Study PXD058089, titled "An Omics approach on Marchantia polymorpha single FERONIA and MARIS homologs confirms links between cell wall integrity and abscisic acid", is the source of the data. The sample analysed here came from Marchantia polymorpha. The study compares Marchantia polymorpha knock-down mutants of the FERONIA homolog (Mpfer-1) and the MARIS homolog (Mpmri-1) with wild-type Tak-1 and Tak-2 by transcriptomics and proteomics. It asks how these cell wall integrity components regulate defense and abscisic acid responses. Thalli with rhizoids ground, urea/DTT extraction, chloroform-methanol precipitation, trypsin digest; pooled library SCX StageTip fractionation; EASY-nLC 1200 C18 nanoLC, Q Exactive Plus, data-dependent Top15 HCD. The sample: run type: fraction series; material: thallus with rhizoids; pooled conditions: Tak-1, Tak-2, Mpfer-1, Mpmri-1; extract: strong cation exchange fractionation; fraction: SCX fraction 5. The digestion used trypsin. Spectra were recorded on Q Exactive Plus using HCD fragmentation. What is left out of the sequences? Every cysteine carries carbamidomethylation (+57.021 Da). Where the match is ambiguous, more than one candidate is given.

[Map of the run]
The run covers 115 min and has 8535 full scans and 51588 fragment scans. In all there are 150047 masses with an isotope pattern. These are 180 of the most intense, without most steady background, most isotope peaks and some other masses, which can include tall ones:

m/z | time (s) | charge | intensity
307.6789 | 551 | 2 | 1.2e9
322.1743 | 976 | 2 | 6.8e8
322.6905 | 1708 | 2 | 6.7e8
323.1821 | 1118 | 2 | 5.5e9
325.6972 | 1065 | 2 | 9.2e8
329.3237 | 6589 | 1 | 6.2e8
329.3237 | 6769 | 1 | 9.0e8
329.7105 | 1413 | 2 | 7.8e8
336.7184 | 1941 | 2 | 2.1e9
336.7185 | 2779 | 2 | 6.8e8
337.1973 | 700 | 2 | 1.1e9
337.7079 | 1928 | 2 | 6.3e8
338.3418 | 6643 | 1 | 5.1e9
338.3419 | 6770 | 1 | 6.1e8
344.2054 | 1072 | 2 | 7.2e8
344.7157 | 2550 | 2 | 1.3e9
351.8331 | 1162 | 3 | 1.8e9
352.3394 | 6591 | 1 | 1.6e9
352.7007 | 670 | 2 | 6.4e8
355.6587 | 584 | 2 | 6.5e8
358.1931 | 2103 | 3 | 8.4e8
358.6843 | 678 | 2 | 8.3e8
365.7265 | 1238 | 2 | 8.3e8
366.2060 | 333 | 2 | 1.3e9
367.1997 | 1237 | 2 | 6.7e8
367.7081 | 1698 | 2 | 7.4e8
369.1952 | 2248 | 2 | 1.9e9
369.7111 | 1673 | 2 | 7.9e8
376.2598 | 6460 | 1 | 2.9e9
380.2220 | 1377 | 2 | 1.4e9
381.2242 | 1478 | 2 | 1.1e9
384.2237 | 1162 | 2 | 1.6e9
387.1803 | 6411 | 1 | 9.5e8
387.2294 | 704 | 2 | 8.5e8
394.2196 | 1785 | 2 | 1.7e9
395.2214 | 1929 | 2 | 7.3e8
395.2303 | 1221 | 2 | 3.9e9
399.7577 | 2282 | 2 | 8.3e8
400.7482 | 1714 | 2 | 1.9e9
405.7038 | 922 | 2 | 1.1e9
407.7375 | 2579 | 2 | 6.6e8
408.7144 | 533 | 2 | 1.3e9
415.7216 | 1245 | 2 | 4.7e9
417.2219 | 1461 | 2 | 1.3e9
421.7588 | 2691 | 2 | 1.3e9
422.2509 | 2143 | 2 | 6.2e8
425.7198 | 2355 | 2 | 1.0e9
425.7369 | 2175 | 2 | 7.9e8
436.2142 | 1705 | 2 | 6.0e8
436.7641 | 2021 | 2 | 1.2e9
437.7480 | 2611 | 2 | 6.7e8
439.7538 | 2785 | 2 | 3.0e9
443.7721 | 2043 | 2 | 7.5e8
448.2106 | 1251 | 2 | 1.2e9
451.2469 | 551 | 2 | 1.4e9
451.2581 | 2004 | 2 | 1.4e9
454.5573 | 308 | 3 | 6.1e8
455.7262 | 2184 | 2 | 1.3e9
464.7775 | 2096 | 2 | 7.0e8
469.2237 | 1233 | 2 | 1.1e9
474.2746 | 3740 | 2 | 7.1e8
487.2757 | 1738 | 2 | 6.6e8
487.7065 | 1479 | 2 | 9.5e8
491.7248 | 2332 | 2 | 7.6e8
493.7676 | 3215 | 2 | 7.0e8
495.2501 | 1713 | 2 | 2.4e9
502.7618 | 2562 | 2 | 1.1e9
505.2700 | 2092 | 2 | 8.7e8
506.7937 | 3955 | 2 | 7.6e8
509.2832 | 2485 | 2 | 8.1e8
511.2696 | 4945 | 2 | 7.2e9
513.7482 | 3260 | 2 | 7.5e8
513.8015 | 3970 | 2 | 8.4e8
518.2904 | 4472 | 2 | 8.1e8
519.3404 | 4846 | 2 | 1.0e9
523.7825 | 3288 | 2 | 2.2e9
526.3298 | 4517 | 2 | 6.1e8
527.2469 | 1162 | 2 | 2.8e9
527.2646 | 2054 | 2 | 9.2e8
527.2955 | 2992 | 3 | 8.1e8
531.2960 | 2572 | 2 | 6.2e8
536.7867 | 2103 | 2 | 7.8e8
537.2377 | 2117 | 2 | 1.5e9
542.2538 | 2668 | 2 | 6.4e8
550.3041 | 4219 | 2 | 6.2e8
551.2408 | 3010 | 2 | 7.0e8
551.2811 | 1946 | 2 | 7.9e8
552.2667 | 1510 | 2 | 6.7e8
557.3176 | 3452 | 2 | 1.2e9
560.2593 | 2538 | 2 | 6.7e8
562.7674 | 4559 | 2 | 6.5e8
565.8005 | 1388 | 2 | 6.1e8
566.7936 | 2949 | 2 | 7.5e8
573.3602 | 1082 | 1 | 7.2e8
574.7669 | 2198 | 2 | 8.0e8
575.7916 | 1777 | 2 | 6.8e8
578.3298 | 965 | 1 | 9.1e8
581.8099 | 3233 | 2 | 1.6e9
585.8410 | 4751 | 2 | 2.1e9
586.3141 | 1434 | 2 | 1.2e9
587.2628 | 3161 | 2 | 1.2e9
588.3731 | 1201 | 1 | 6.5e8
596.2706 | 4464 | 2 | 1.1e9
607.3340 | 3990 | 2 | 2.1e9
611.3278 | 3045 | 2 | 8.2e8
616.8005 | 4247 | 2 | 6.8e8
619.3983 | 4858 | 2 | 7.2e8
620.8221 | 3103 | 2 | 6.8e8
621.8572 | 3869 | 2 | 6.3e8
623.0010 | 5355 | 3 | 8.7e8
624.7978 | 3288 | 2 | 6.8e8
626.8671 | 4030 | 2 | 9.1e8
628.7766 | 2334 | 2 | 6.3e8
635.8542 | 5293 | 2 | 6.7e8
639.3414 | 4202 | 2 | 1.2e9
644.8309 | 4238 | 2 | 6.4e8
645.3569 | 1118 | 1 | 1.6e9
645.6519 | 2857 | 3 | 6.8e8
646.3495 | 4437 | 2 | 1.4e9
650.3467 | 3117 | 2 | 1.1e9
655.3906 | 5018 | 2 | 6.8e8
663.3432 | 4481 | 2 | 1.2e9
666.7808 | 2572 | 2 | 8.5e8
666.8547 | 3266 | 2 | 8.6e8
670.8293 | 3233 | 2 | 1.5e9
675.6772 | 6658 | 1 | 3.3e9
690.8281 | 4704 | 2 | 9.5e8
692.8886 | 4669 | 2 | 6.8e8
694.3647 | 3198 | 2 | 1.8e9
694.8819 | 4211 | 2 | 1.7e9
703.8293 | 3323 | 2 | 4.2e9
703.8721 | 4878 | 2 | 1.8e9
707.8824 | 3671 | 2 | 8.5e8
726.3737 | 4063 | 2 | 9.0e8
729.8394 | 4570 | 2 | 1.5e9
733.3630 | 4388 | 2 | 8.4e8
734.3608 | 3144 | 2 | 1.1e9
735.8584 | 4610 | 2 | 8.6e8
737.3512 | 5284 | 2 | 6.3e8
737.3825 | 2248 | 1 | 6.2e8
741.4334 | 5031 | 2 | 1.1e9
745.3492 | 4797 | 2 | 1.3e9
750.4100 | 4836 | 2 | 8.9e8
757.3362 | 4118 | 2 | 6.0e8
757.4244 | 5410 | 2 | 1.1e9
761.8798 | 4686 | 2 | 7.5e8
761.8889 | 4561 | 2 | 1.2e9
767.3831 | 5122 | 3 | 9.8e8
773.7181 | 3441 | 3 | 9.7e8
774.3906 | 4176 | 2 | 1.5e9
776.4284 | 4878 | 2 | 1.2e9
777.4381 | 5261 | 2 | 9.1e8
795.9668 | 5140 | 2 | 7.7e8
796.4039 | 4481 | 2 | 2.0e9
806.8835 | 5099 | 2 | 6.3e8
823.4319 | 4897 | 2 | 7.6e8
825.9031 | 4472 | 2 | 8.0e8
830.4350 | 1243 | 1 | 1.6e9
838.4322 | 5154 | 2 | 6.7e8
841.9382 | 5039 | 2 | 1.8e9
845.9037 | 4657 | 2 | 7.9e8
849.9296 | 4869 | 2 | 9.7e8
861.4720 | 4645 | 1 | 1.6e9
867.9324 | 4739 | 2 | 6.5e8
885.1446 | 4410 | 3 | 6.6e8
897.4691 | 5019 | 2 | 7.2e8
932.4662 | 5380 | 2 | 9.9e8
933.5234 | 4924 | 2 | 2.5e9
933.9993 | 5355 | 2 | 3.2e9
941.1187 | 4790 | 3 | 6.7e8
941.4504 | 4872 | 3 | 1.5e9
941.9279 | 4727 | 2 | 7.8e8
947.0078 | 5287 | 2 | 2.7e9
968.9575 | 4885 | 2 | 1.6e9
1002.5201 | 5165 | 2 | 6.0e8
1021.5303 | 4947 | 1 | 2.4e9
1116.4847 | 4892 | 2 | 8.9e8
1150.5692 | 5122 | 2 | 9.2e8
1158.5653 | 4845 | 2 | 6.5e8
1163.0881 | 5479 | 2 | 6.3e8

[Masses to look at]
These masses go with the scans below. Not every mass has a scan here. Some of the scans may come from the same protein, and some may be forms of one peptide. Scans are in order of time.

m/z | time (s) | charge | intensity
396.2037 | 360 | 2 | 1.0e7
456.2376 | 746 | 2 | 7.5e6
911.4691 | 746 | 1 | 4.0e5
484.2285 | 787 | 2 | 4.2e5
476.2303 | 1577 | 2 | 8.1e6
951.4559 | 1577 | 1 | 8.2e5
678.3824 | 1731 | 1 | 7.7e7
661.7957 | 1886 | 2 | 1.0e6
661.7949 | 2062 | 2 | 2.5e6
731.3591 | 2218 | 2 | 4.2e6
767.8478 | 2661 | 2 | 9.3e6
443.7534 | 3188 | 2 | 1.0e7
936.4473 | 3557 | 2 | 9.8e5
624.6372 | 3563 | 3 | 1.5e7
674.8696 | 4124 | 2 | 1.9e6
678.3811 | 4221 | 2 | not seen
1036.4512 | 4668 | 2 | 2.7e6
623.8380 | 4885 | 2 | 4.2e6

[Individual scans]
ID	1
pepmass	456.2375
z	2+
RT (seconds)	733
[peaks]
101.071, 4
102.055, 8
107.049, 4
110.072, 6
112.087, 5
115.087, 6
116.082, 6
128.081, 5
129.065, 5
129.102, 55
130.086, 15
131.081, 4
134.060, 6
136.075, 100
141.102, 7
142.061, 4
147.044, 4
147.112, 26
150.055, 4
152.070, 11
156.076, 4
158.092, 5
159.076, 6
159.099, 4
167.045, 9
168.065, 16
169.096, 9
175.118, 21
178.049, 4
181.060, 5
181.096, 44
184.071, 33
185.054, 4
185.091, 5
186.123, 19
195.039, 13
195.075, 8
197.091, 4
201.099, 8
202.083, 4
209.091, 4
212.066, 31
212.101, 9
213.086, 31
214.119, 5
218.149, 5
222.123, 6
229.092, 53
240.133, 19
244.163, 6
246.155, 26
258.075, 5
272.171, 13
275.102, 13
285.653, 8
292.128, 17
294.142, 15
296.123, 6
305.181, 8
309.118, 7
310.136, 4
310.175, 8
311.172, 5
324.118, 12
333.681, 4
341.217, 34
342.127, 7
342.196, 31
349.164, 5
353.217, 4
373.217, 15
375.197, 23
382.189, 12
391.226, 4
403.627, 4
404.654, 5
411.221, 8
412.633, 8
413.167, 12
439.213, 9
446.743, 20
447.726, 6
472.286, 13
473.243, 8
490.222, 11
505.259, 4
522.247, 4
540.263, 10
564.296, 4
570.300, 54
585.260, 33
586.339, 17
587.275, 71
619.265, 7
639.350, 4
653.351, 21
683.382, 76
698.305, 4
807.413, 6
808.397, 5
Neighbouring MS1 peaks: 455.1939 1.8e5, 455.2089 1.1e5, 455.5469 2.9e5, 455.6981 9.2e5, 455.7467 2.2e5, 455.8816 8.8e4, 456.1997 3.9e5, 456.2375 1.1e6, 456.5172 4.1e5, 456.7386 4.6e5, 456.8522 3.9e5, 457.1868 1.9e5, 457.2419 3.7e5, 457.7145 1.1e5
Fragment matches: {"y1": 175.118, "y2": 272.171, "y3": 373.217, "y4": 472.286, "y6": 683.382, "y6²⁺": 342.196, "b2": 229.092, "y1-NH3": 158.092, "y6-NH3²⁺": 333.681, "b2-NH3": 212.066, "b3-NH3": 309.118, "a2": 201.099, "p-NH3²⁺": 447.726, "PNV internal": 311.172, "imm. R-NH3": 112.087}
Top hit: NNPNVTPR
Chance of being right: 99%

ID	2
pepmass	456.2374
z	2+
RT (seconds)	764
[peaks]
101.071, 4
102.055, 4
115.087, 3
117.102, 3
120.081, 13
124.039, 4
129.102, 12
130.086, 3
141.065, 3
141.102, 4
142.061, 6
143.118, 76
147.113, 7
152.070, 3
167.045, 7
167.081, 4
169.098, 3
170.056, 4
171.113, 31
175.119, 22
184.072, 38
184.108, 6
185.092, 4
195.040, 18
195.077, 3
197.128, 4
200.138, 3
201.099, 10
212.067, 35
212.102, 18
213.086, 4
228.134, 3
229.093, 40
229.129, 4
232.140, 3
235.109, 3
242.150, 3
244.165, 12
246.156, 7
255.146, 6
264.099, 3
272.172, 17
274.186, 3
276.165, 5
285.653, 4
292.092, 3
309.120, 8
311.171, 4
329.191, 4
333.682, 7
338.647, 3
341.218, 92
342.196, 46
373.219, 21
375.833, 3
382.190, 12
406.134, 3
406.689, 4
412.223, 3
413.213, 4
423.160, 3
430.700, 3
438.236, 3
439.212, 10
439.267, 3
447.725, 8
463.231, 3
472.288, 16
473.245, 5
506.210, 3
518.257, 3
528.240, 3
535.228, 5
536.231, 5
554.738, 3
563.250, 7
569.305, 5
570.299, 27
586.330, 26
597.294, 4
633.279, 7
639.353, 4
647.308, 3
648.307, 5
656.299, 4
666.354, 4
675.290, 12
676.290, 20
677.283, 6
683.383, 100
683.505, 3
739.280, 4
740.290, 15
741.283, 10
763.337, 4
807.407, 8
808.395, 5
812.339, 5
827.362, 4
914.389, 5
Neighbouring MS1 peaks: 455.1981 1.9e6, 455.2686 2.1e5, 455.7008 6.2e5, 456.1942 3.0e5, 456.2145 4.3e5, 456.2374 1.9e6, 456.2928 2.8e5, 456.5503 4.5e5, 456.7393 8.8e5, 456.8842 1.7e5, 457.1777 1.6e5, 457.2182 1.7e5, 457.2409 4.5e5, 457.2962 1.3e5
Same precursor as scan 1. Shared peaks include scan 1's b2, y1, y2, y3, y4, y6 and y6²⁺.
Fragment matches: {"y1": 175.119, "y2": 272.172, "y3": 373.219, "y4": 472.288, "y5": 586.330, "y6": 683.383, "y6²⁺": 342.196, "b2": 229.093, "y2-NH3": 255.146, "y4-NH3²⁺": 228.134, "y5-NH3": 569.305, "y6-NH3": 666.354, "y6-NH3²⁺": 333.682, "b2-NH3": 212.067, "b3-NH3": 309.120, "b4-NH3": 423.160, "a2": 201.099, "p-NH3²⁺": 447.725, "PNV internal": 311.171}
Top hit: NNPNVTPR
Chance of being right: 99%

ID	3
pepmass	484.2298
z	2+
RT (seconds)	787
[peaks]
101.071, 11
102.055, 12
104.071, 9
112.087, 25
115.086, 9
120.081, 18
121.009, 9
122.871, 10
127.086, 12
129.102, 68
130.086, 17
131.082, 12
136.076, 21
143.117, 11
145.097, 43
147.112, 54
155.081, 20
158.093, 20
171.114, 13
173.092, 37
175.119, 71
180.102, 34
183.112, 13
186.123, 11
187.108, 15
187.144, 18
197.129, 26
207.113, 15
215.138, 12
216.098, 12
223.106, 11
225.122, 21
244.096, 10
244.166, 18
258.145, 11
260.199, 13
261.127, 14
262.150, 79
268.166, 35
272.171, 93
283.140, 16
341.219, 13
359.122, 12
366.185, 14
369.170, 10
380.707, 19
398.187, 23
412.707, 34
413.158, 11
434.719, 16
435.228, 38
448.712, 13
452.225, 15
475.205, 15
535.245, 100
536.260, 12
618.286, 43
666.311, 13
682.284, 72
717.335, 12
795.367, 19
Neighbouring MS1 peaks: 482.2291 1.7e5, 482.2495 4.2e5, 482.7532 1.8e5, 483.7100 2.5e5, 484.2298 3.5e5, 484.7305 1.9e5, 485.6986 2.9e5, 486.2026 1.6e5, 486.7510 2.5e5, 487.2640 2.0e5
Fragment matches: {"y1": 175.119, "y2": 262.150, "y5": 535.245, "y6": 682.284, "y7": 795.367, "y7²⁺": 398.187, "y8²⁺": 448.712, "b2": 173.092, "y1-NH3": 158.093, "y6-CH4SO": 618.286, "y7-CH4SO²⁺": 366.185, "b2-H2O": 155.081, "b3-H2O": 268.166, "a2": 145.097, "imm. R-NH3": 112.087}
Top hit: ATLM[Oxidation]GTDSR
Chance of being right: 99%

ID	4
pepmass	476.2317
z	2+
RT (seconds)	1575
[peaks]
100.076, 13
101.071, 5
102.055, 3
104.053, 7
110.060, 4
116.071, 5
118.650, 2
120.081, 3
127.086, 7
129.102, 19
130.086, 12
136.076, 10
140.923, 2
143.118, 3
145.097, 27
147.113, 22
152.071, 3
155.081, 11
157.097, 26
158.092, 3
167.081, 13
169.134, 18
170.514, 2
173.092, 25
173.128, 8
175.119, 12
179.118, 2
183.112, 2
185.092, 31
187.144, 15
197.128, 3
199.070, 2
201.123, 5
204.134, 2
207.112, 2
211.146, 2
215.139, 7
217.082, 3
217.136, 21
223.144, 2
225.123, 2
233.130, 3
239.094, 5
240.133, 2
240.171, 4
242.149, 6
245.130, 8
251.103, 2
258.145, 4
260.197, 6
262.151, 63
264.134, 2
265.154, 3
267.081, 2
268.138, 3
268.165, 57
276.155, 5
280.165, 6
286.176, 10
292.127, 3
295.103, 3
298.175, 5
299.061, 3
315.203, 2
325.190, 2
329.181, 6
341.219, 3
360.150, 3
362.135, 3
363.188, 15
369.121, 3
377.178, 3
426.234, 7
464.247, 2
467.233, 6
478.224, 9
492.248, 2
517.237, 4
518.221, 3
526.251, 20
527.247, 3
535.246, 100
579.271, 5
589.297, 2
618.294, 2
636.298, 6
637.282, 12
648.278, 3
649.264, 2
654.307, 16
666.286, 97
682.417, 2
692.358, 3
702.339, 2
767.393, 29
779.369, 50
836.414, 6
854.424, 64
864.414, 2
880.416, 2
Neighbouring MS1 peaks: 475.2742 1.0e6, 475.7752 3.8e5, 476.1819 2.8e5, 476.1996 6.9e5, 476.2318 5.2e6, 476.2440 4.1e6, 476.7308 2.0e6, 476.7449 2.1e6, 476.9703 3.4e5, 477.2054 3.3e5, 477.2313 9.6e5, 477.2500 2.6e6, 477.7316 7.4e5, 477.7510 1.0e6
Against scan 3, this peptide measures about 16.00 Da lighter. Shared peaks include that scan's b2, y1, y2 and y5. Moved by the same mass: that scan's y6 to 666.286, y7 to 779.369.
Fragment matches: {"y1": 175.119, "y2": 262.151, "y3": 377.178, "y4": 478.224, "y5": 535.246, "y6": 666.286, "y7": 779.369, "y8": 880.416, "b2": 173.092, "b3": 286.176, "y1-NH3": 158.092, "y3-NH3": 360.150, "y5-H2O": 517.237, "y5-NH3": 518.221, "y6-H2O": 648.278, "y6-NH3": 649.264, "b2-H2O": 155.081, "b3-H2O": 268.165, "a2": 145.097, "TL-CO internal": 187.144, "TL-H2O internal": 197.128, "TD-H2O internal": 199.070, "TL internal": 215.139, "TD internal": 217.082, "LM-CO internal": 217.136, "LM internal": 245.130, "imm. M": 104.053}
Top hit: ATLMGTDSR
Chance of being right: 99%
Further peaks fit a co-eluting peptide: PSIQYSEK, charge 2, m/z 476.24; its peaks: y1 147.113, b2 185.092, y2 276.155, b3 298.175, y3 363.188, b4 426.234, y4 526.251, b5 589.297, y5 654.307, y6 767.393, y7 854.424

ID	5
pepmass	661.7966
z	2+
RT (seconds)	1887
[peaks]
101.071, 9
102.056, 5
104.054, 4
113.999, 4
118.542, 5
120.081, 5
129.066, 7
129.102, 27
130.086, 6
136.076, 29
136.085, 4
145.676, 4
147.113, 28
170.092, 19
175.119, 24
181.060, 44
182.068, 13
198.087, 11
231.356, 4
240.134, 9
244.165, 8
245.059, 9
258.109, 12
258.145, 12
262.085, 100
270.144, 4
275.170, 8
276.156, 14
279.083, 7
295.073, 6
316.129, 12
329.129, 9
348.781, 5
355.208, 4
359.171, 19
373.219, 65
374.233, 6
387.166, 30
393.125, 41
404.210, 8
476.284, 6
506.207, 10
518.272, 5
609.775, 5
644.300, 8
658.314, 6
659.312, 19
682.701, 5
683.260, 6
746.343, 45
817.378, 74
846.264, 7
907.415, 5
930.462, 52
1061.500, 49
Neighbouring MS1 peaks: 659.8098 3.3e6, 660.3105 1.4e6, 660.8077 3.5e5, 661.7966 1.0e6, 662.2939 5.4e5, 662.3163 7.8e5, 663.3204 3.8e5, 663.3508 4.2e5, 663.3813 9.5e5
Fragment matches: {"y1": 175.119, "y3": 373.219, "y6": 659.312, "y7": 746.343, "y8": 817.378, "y9": 930.462, "y10": 1061.500, "b2": 262.085, "b3": 393.125, "b4": 506.207, "y3-H2O": 355.208, "b2-CH4SO": 198.087, "b2-NH3": 245.059, "b3-CH4SO": 329.129, "M[Oxidation]M internal": 279.083, "imm. M": 104.054}
Top hit: NM[Oxidation]MLASGNDPTR
Chance of being right: 99%

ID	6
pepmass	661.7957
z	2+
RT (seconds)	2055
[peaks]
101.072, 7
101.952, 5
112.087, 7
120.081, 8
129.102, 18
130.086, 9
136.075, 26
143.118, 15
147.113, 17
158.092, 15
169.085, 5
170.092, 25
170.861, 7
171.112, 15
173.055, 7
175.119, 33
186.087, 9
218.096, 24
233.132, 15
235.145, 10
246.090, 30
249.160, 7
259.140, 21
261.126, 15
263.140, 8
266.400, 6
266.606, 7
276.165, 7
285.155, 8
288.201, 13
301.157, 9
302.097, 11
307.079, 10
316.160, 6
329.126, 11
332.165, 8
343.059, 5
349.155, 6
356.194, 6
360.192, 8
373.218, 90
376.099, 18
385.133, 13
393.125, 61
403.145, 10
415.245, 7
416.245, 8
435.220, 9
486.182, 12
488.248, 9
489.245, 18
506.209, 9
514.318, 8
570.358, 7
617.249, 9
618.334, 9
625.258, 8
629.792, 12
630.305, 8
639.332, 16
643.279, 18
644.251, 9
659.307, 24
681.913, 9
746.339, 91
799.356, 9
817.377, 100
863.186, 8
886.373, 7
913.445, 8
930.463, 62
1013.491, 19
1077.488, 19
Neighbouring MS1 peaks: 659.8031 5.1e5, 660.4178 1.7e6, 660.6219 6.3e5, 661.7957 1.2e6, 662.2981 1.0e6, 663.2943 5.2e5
The same precursor as scan 5, but 3 min later. A modification may sit on another residue here, which would move the fragments between the two sites. Recurring here: that scan's b3, b4, y1, y3, y6, y7, y8 and y9.
Fragment matches: {"y1": 175.119, "y2": 276.165, "y3": 373.218, "y4": 488.248, "y6": 659.307, "y7": 746.339, "y8": 817.377, "y9": 930.463, "y10": 1077.488, "b2": 246.090, "b3": 393.125, "b4": 506.209, "y1-NH3": 158.092, "y2-NH3": 259.140, "y3-NH3": 356.194, "y10-CH4SO": 1013.491, "b3-CH4SO": 329.126, "b3-NH3": 376.099, "b9-CH4SO": 886.373, "a2": 218.096, "p-CH4SO²⁺": 629.792, "M[Oxidation]L-CO internal": 233.132, "M[Oxidation]L internal": 261.126, "M[Oxidation]LA internal": 332.165, "imm. R-NH3": 112.087}
Top hit: NMM[Oxidation]LASGNDPTR
Chance of being right: 99%

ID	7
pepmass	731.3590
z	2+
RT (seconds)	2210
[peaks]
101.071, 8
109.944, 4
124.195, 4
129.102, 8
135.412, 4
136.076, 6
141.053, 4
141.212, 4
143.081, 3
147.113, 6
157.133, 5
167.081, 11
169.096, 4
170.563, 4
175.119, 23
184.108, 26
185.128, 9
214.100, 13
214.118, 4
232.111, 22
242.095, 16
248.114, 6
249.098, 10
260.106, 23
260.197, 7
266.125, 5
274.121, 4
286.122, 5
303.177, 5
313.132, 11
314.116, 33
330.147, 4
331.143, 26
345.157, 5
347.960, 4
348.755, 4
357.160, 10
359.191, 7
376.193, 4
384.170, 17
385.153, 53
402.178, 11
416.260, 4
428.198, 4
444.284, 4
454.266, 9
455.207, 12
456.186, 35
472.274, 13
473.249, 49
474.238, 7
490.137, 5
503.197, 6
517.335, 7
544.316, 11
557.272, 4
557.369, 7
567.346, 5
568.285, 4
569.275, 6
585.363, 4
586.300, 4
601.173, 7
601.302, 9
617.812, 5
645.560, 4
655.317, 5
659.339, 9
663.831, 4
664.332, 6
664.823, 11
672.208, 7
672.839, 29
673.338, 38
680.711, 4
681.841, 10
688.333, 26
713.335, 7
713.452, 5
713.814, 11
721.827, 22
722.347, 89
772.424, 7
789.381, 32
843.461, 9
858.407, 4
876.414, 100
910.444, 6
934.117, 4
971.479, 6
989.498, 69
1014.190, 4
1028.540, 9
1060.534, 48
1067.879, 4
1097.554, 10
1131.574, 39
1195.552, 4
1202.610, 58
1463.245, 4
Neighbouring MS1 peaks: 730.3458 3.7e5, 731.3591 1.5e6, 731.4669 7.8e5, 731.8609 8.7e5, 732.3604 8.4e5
Fragment matches: {"y1": 175.119, "y3": 376.193, "y4": 473.249, "y5": 601.302, "y6": 688.333, "y7": 789.381, "y8": 876.414, "y9": 989.498, "y10": 1060.534, "y11": 1131.574, "y12": 1202.610, "b2": 260.106, "b3": 331.143, "b4": 402.178, "b6": 586.300, "b7": 673.338, "y8-H2O": 858.407, "b2-H2O": 242.095, "b3-H2O": 313.132, "b3-NH3": 314.116, "b4-H2O": 384.170, "b4-NH3": 385.153, "b5-H2O": 455.207, "b5-NH3": 456.186, "b6-H2O": 568.285, "b6-NH3": 569.275, "b7-H2O": 655.317, "a1": 101.071, "a2": 232.111, "p-H2O²⁺": 722.347, "AA internal": 143.081, "AL-CO internal": 157.133, "AL internal": 185.128, "AAA internal": 214.118, "MAA internal": 274.121, "MAAA internal": 345.157}
Top hit: QMAAALSTSQPSNR
Chance of being right: 99%

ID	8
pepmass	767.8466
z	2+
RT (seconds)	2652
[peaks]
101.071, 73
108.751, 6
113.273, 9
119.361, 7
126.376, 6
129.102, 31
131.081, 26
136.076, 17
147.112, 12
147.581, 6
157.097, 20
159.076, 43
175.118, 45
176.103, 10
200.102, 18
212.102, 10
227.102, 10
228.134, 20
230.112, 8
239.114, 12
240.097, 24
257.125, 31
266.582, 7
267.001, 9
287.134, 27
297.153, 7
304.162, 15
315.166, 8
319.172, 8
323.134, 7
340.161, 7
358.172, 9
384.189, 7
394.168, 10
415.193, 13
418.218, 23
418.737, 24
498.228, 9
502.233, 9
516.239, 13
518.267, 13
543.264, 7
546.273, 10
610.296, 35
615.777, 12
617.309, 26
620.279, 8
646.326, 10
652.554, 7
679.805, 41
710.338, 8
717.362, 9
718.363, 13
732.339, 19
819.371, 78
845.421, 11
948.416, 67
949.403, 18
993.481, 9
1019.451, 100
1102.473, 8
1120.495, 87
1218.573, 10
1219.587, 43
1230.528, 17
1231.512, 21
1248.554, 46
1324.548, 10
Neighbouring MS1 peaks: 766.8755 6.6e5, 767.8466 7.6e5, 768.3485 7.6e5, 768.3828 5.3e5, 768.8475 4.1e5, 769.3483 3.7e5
Fragment matches: {"y1": 175.118, "y3": 418.218, "y4": 546.273, "y5": 617.309, "y6": 732.339, "y7": 819.371, "y8": 948.416, "y9": 1019.451, "y10": 1120.495, "y11": 1248.554, "b2": 159.076, "b3": 287.134, "b4": 415.193, "b5": 516.239, "y11-H2O²⁺": 615.777, "y12-H2O²⁺": 679.805, "b5-H2O": 498.228, "a2": 131.081, "AQ internal": 200.102, "QT-H2O internal": 212.102, "QT internal": 230.112, "QQ internal": 257.125, "QQT-H2O internal": 340.161, "QQT internal": 358.172, "imm. Q": 101.071}
Top hit: SAQQTAESDAQGWR
Chance of being right: 99%

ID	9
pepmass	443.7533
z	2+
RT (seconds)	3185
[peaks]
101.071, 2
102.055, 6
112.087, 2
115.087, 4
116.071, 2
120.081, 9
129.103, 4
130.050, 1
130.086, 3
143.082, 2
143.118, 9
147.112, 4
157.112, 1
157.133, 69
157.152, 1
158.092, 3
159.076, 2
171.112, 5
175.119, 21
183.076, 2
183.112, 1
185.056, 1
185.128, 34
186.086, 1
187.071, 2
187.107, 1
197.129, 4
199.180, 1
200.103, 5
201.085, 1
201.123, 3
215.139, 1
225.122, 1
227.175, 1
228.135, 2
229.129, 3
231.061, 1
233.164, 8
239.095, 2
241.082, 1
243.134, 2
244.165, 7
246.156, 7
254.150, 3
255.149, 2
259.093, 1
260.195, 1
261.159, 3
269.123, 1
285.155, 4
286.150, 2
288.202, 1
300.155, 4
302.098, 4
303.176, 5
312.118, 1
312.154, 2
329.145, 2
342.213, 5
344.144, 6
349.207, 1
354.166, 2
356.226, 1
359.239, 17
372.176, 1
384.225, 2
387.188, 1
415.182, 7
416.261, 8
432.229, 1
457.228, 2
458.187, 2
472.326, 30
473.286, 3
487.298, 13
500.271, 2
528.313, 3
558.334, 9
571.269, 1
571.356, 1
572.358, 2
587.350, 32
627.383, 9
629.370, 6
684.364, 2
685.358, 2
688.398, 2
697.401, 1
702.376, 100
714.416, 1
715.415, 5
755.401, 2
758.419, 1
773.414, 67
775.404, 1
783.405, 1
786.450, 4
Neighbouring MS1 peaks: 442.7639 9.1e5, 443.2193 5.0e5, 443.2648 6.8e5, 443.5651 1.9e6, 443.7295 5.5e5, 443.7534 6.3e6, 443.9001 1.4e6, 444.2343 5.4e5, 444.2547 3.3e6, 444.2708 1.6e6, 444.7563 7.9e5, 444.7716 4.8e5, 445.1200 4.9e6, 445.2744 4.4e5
Fragment matches: {"y1": 175.119, "y2": 246.156, "y3": 359.239, "y4": 472.326, "y5": 587.350, "y6": 702.376, "y7": 773.414, "b2": 185.128, "b3": 300.155, "b4": 415.182, "y1-NH3": 158.092, "y2-NH3": 229.129, "y3-NH3": 342.213, "y6-H2O": 684.364, "y7-H2O": 755.401, "a2": 157.133, "a4": 387.188, "AD-CO internal": 159.076, "AD internal": 187.071, "IL-CO internal": 199.180, "IL internal": 227.175, "DD internal": 231.061, "ADD internal": 302.098, "DDI internal": 344.144, "DDIL internal": 457.228, "imm. R-NH3": 112.087}
Top hit: LADDILAR
Chance of being right: 99%

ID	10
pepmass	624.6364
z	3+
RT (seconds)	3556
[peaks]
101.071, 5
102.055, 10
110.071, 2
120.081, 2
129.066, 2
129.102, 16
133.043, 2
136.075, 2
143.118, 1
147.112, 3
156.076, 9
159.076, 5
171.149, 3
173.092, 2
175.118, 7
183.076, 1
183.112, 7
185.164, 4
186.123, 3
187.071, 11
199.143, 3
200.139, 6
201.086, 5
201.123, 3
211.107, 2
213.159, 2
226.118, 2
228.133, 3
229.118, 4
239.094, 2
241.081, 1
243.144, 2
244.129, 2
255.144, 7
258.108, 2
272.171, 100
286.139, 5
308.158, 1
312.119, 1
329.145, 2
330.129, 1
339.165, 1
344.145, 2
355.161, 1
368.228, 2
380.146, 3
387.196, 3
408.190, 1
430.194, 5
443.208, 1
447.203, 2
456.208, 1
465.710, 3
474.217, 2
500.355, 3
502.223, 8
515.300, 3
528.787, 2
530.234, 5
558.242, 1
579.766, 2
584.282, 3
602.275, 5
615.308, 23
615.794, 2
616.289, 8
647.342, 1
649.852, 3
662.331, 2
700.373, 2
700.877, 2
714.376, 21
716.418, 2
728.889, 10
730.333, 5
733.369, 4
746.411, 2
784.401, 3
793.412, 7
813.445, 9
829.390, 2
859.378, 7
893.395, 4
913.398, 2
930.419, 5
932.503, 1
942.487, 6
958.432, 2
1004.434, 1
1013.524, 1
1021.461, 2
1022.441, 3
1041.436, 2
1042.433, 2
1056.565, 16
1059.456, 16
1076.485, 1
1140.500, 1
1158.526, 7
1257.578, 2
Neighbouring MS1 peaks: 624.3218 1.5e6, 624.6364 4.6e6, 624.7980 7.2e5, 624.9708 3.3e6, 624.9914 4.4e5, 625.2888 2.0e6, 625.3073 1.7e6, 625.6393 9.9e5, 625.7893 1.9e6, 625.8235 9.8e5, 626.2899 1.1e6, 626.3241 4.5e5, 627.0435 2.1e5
Fragment matches: {"y1": 175.118, "y2": 272.171, "y3": 387.196, "y4": 502.223, "y5": 615.308, "y5²⁺": 308.158, "y6": 714.376, "y7": 813.445, "y8": 942.487, "y9": 1013.524, "b2": 244.129, "b4": 474.217, "b6": 602.275, "b7": 730.333, "b8": 859.378, "b8²⁺": 430.194, "b9": 930.419, "b9²⁺": 465.710, "b10": 1059.456, "b10²⁺": 530.234, "b11": 1158.526, "b11²⁺": 579.766, "y2-NH3": 255.144, "y12-H2O²⁺": 662.331, "b2-H2O": 226.118, "b3-H2O": 355.161, "b4-H2O": 456.208, "b10-H2O": 1041.436, "b10-NH3": 1042.433, "GA internal": 129.066, "TG internal": 159.076, "VV-CO internal": 171.149, "EA-CO internal": 173.092, "EA-H2O internal": 183.076, "VL-CO internal": 185.164, "VV internal": 199.143, "EA internal": 201.086, "EV-CO internal": 201.123, "EV-H2O internal": 211.107, "VL internal": 213.159, "EV internal": 229.118, "QE internal": 258.108, "EAE-H2O internal": 312.119, "AQE internal": 329.145, "EAE internal": 330.129, "LDD internal": 344.145, "imm. Q": 101.071, "imm. E": 102.055}
Top hit: DKETGAQEAEVVLDDPR
Chance of being right: 98%

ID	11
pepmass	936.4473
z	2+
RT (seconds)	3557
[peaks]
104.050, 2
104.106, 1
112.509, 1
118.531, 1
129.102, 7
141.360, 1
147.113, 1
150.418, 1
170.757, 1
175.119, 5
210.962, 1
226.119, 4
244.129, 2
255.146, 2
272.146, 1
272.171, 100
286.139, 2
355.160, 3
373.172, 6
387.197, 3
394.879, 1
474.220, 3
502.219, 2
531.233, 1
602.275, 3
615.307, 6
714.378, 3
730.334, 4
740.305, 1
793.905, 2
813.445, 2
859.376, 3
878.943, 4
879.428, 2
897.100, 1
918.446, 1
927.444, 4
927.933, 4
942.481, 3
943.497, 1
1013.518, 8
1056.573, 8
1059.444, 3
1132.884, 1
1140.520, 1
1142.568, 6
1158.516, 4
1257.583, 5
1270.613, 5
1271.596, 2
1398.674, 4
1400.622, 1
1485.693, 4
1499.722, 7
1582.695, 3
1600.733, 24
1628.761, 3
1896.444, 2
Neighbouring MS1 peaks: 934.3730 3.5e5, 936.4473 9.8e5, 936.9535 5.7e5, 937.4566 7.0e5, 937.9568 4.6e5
The same neutral mass as scan 10, in a different charge state and at about the same time. Recurring here: scan 10's y2, y3, y4, y5, y6, y7, y8 and y9.
Fragment matches: {"y1": 175.119, "y2": 272.171, "y3": 387.197, "y4": 502.219, "y5": 615.307, "y6": 714.378, "y7": 813.445, "y8": 942.481, "y9": 1013.518, "y10": 1142.568, "y11": 1270.613, "y13": 1398.674, "y14": 1499.722, "y15": 1628.761, "y16²⁺": 878.943, "b2": 244.129, "b3": 373.172, "b4": 474.220, "b5": 531.233, "b6": 602.275, "b7": 730.334, "b8": 859.376, "b10": 1059.444, "b11": 1158.516, "b12": 1257.583, "b14": 1485.693, "b15": 1600.733, "y2-NH3": 255.146, "b2-H2O": 226.119, "b3-H2O": 355.160, "b11-H2O": 1140.520, "b15-H2O": 1582.695, "p-H2O²⁺": 927.444, "p-NH3²⁺": 927.933}
Top hit: DKETGAQEAEVVLDDPR
Chance of being right: 90%

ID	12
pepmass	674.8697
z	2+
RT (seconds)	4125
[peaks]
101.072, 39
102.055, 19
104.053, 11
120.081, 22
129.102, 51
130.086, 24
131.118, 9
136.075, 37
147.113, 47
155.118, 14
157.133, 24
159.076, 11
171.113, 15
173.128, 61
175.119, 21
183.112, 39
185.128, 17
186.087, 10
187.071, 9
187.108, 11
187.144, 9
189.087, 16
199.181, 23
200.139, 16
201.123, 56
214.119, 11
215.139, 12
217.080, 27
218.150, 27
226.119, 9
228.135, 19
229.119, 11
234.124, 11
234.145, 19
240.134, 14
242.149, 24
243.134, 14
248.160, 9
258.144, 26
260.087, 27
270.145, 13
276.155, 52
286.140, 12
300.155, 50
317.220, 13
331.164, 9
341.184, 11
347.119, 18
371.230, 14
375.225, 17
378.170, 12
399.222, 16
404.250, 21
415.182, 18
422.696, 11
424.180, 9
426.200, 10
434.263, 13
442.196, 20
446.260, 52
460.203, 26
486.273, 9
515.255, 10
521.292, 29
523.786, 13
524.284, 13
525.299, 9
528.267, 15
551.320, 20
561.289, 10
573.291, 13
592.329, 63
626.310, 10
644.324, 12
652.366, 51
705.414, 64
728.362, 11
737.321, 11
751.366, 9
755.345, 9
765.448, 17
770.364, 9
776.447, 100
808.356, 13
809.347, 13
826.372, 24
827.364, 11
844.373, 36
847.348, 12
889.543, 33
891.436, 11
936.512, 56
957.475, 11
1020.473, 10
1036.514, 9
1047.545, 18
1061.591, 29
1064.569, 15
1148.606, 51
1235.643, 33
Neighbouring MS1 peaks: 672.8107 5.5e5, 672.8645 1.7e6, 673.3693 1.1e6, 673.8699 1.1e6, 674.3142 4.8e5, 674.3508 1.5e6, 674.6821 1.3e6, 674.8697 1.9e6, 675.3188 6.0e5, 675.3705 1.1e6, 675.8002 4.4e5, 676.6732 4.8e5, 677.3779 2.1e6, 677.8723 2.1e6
Fragment matches: {"y1": 147.113, "y2": 234.145, "y4": 434.263, "y5": 521.292, "y6": 592.329, "y7": 705.414, "y8": 776.447, "y9": 889.543, "y11": 1061.591, "y12": 1148.606, "y13": 1235.643, "b2": 201.123, "b5": 460.203, "b6": 573.291, "b7": 644.324, "y1-H2O": 129.102, "y1-NH3": 130.086, "b2-H2O": 183.112, "b3-H2O": 270.145, "b5-H2O": 442.196, "b7-H2O": 626.310, "a2": 173.128, "SGD internal": 260.087, "GDI internal": 286.140, "DIA internal": 300.155, "SSGD internal": 347.119}
Top hit: LSSGDIAIASSISK
Chance of being right: 99%

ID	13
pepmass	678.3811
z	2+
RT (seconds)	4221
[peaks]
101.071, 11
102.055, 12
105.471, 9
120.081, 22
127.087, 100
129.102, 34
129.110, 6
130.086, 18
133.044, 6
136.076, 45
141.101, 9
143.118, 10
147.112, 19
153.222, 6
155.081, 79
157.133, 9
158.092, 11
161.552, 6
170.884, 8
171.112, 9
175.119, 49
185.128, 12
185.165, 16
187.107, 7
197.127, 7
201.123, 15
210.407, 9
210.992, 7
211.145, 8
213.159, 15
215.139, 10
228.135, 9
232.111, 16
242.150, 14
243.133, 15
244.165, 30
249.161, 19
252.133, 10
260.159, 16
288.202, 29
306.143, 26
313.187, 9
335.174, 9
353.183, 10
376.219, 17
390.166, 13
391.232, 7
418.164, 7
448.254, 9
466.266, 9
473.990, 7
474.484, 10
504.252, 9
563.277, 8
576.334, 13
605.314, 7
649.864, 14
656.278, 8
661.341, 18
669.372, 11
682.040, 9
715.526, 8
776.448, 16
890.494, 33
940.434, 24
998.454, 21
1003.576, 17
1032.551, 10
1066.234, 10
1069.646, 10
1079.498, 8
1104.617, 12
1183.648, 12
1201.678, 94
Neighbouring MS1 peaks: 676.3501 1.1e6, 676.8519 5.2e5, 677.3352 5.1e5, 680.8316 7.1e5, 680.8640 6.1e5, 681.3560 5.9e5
Fragment matches: {"y1": 147.112, "y3": 376.219, "y5": 576.334, "y7": 776.448, "y8": 890.494, "y9": 1003.576, "y10": 1104.617, "y11": 1201.678, "y12²⁺": 649.864, "b2": 155.081, "b3": 252.133, "b4": 353.183, "b5": 466.266, "y1-H2O": 129.102, "y1-NH3": 130.086, "b4-H2O": 335.174, "b5-H2O": 448.254, "b6-NH3": 563.277, "a2": 127.087, "p-H2O²⁺": 669.372, "TL-H2O internal": 197.127, "SL internal": 201.123, "TL internal": 215.139, "LN internal": 228.135, "imm. Q": 101.071}
Top hit: GPPTLNSLSLTQK
Chance of being right: 99%

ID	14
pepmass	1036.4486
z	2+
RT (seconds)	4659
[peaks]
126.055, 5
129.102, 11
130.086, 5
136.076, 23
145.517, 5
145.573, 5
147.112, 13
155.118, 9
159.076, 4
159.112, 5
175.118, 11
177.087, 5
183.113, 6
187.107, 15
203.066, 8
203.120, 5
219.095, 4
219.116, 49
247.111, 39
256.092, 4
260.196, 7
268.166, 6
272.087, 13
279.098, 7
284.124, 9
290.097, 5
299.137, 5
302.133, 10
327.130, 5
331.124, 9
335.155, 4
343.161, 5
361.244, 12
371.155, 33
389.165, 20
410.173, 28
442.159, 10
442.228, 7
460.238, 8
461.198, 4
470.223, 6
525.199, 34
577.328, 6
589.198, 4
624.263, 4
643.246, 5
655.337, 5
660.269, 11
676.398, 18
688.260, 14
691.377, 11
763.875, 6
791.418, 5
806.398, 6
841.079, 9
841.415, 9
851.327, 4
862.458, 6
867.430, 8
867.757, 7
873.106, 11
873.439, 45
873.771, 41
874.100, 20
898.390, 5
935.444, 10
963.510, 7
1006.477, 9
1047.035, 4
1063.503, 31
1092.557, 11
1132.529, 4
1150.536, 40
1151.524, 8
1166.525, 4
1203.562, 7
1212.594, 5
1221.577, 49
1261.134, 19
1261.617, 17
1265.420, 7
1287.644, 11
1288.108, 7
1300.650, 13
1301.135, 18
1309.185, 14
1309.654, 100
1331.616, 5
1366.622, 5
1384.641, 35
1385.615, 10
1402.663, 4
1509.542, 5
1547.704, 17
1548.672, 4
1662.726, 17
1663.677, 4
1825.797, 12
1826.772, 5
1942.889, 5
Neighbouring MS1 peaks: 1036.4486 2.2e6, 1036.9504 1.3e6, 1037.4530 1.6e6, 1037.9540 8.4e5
Fragment matches: nothing assigned
Top hit: none found

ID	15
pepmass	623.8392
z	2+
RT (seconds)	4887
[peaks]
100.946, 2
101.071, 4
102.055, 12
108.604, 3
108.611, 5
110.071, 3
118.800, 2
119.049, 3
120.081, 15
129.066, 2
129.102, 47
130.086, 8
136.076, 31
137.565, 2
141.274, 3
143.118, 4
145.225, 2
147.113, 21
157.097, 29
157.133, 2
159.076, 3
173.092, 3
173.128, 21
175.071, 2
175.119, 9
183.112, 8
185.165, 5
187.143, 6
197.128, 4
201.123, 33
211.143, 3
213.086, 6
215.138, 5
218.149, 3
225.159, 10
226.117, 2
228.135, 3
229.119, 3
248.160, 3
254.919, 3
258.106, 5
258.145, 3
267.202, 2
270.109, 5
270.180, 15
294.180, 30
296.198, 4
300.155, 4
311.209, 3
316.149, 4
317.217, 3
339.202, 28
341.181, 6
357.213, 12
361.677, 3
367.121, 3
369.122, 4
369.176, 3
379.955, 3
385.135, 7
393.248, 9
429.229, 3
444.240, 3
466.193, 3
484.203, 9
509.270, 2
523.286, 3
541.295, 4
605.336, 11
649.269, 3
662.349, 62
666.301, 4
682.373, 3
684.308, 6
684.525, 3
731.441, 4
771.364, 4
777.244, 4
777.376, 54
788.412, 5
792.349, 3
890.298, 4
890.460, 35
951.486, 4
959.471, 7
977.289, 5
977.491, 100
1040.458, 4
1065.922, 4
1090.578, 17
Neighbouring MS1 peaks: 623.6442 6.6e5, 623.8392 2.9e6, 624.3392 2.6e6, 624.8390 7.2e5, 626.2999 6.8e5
Fragment matches: {"y1": 147.113, "y2": 294.180, "y3": 393.248, "y6": 662.349, "y7": 777.376, "y8": 890.460, "y9": 977.491, "y10": 1090.578, "b2": 157.097, "b3": 270.180, "b4": 357.213, "y1-NH3": 130.086, "b4-H2O": 339.202, "a2": 129.102, "IS-CO internal": 173.128, "IS-H2O internal": 183.112, "IS internal": 201.123, "PD internal": 213.086, "LD internal": 229.119, "DGP internal": 270.109, "SLD internal": 316.149, "GPDV internal": 369.176, "DGPD internal": 385.135, "imm. F": 120.081}
Top hit: GVISLDGPDVFK
Chance of being right: 99%

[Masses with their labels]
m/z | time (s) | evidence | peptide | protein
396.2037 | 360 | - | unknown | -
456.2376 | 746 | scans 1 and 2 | NNPNVTPR | RanBP2-type domain-containing protein (A0AAF6ARC2)
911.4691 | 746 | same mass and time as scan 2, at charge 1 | NNPNVTPR | RanBP2-type domain-containing protein (A0AAF6ARC2)
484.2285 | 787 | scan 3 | ATLM[Oxidation]GTDSR | t-SNARE coiled-coil homology domain-containing protein (A0A176VNL5)
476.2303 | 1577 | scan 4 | ATLMGTDSR | t-SNARE coiled-coil homology domain-containing protein (A0A176VNL5)
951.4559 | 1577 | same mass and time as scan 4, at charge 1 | ATLMGTDSR | t-SNARE coiled-coil homology domain-containing protein (A0A176VNL5)
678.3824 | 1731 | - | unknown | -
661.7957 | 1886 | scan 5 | NM[Oxidation]MLASGNDPTR | t-SNARE coiled-coil homology domain-containing protein (A0A176VNL5)
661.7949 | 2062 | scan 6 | NMM[Oxidation]LASGNDPTR | t-SNARE coiled-coil homology domain-containing protein (A0A176VNL5)
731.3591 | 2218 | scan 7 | QMAAALSTSQPSNR | t-SNARE coiled-coil homology domain-containing protein (A0A176VNL5)
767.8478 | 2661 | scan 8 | SAQQTAESDAQGWR | CAF17 C-terminal domain-containing protein (A0A176WJW9)
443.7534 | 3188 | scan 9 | LADDILAR | t-SNARE coiled-coil homology domain-containing protein (A0A176VNL5)
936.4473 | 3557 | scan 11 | DKETGAQEAEVVLDDPR | RanBP2-type domain-containing protein (A0AAF6ARC2)
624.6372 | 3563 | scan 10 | DKETGAQEAEVVLDDPR | RanBP2-type domain-containing protein (A0AAF6ARC2)
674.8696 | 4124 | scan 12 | LSSGDIAIASSISK | Mitochondrial carrier protein (A0A176WK57)
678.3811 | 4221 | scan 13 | GPPTLNSLSLTQK | Mitochondrial carrier protein (A0A176WK57)
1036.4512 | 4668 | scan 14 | unknown | -
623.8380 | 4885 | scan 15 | GVISLDGPDVFK | CAF17 C-terminal domain-containing protein (A0A176WJW9)

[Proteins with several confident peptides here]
- Scans 1, 2, 10 and 11: 2 peptides of RanBP2-type domain-containing protein (Mp_1g17820, A0AAF6ARC2). These scans cover residues 169-185 and 300-307 of its 537 residues.
- Scans 3, 4, 5, 6, 7 and 9: 4 peptides of t-SNARE coiled-coil homology domain-containing protein (AXG93_4382s1140, A0A176VNL5). These scans cover residues 19-26, 31-42 and 95-117 of its 275 residues.
- Scans 8 and 15: 2 peptides of CAF17 C-terminal domain-containing protein (AXG93_3822s1140, A0A176WJW9). These scans cover residues 114-125 and 285-298 of its 488 residues.
- Scans 12 and 13: 2 peptides of Mitochondrial carrier protein (AXG93_1467s1400, A0A176WK57). These scans cover residues 360-373 and 487-499 of its 509 residues.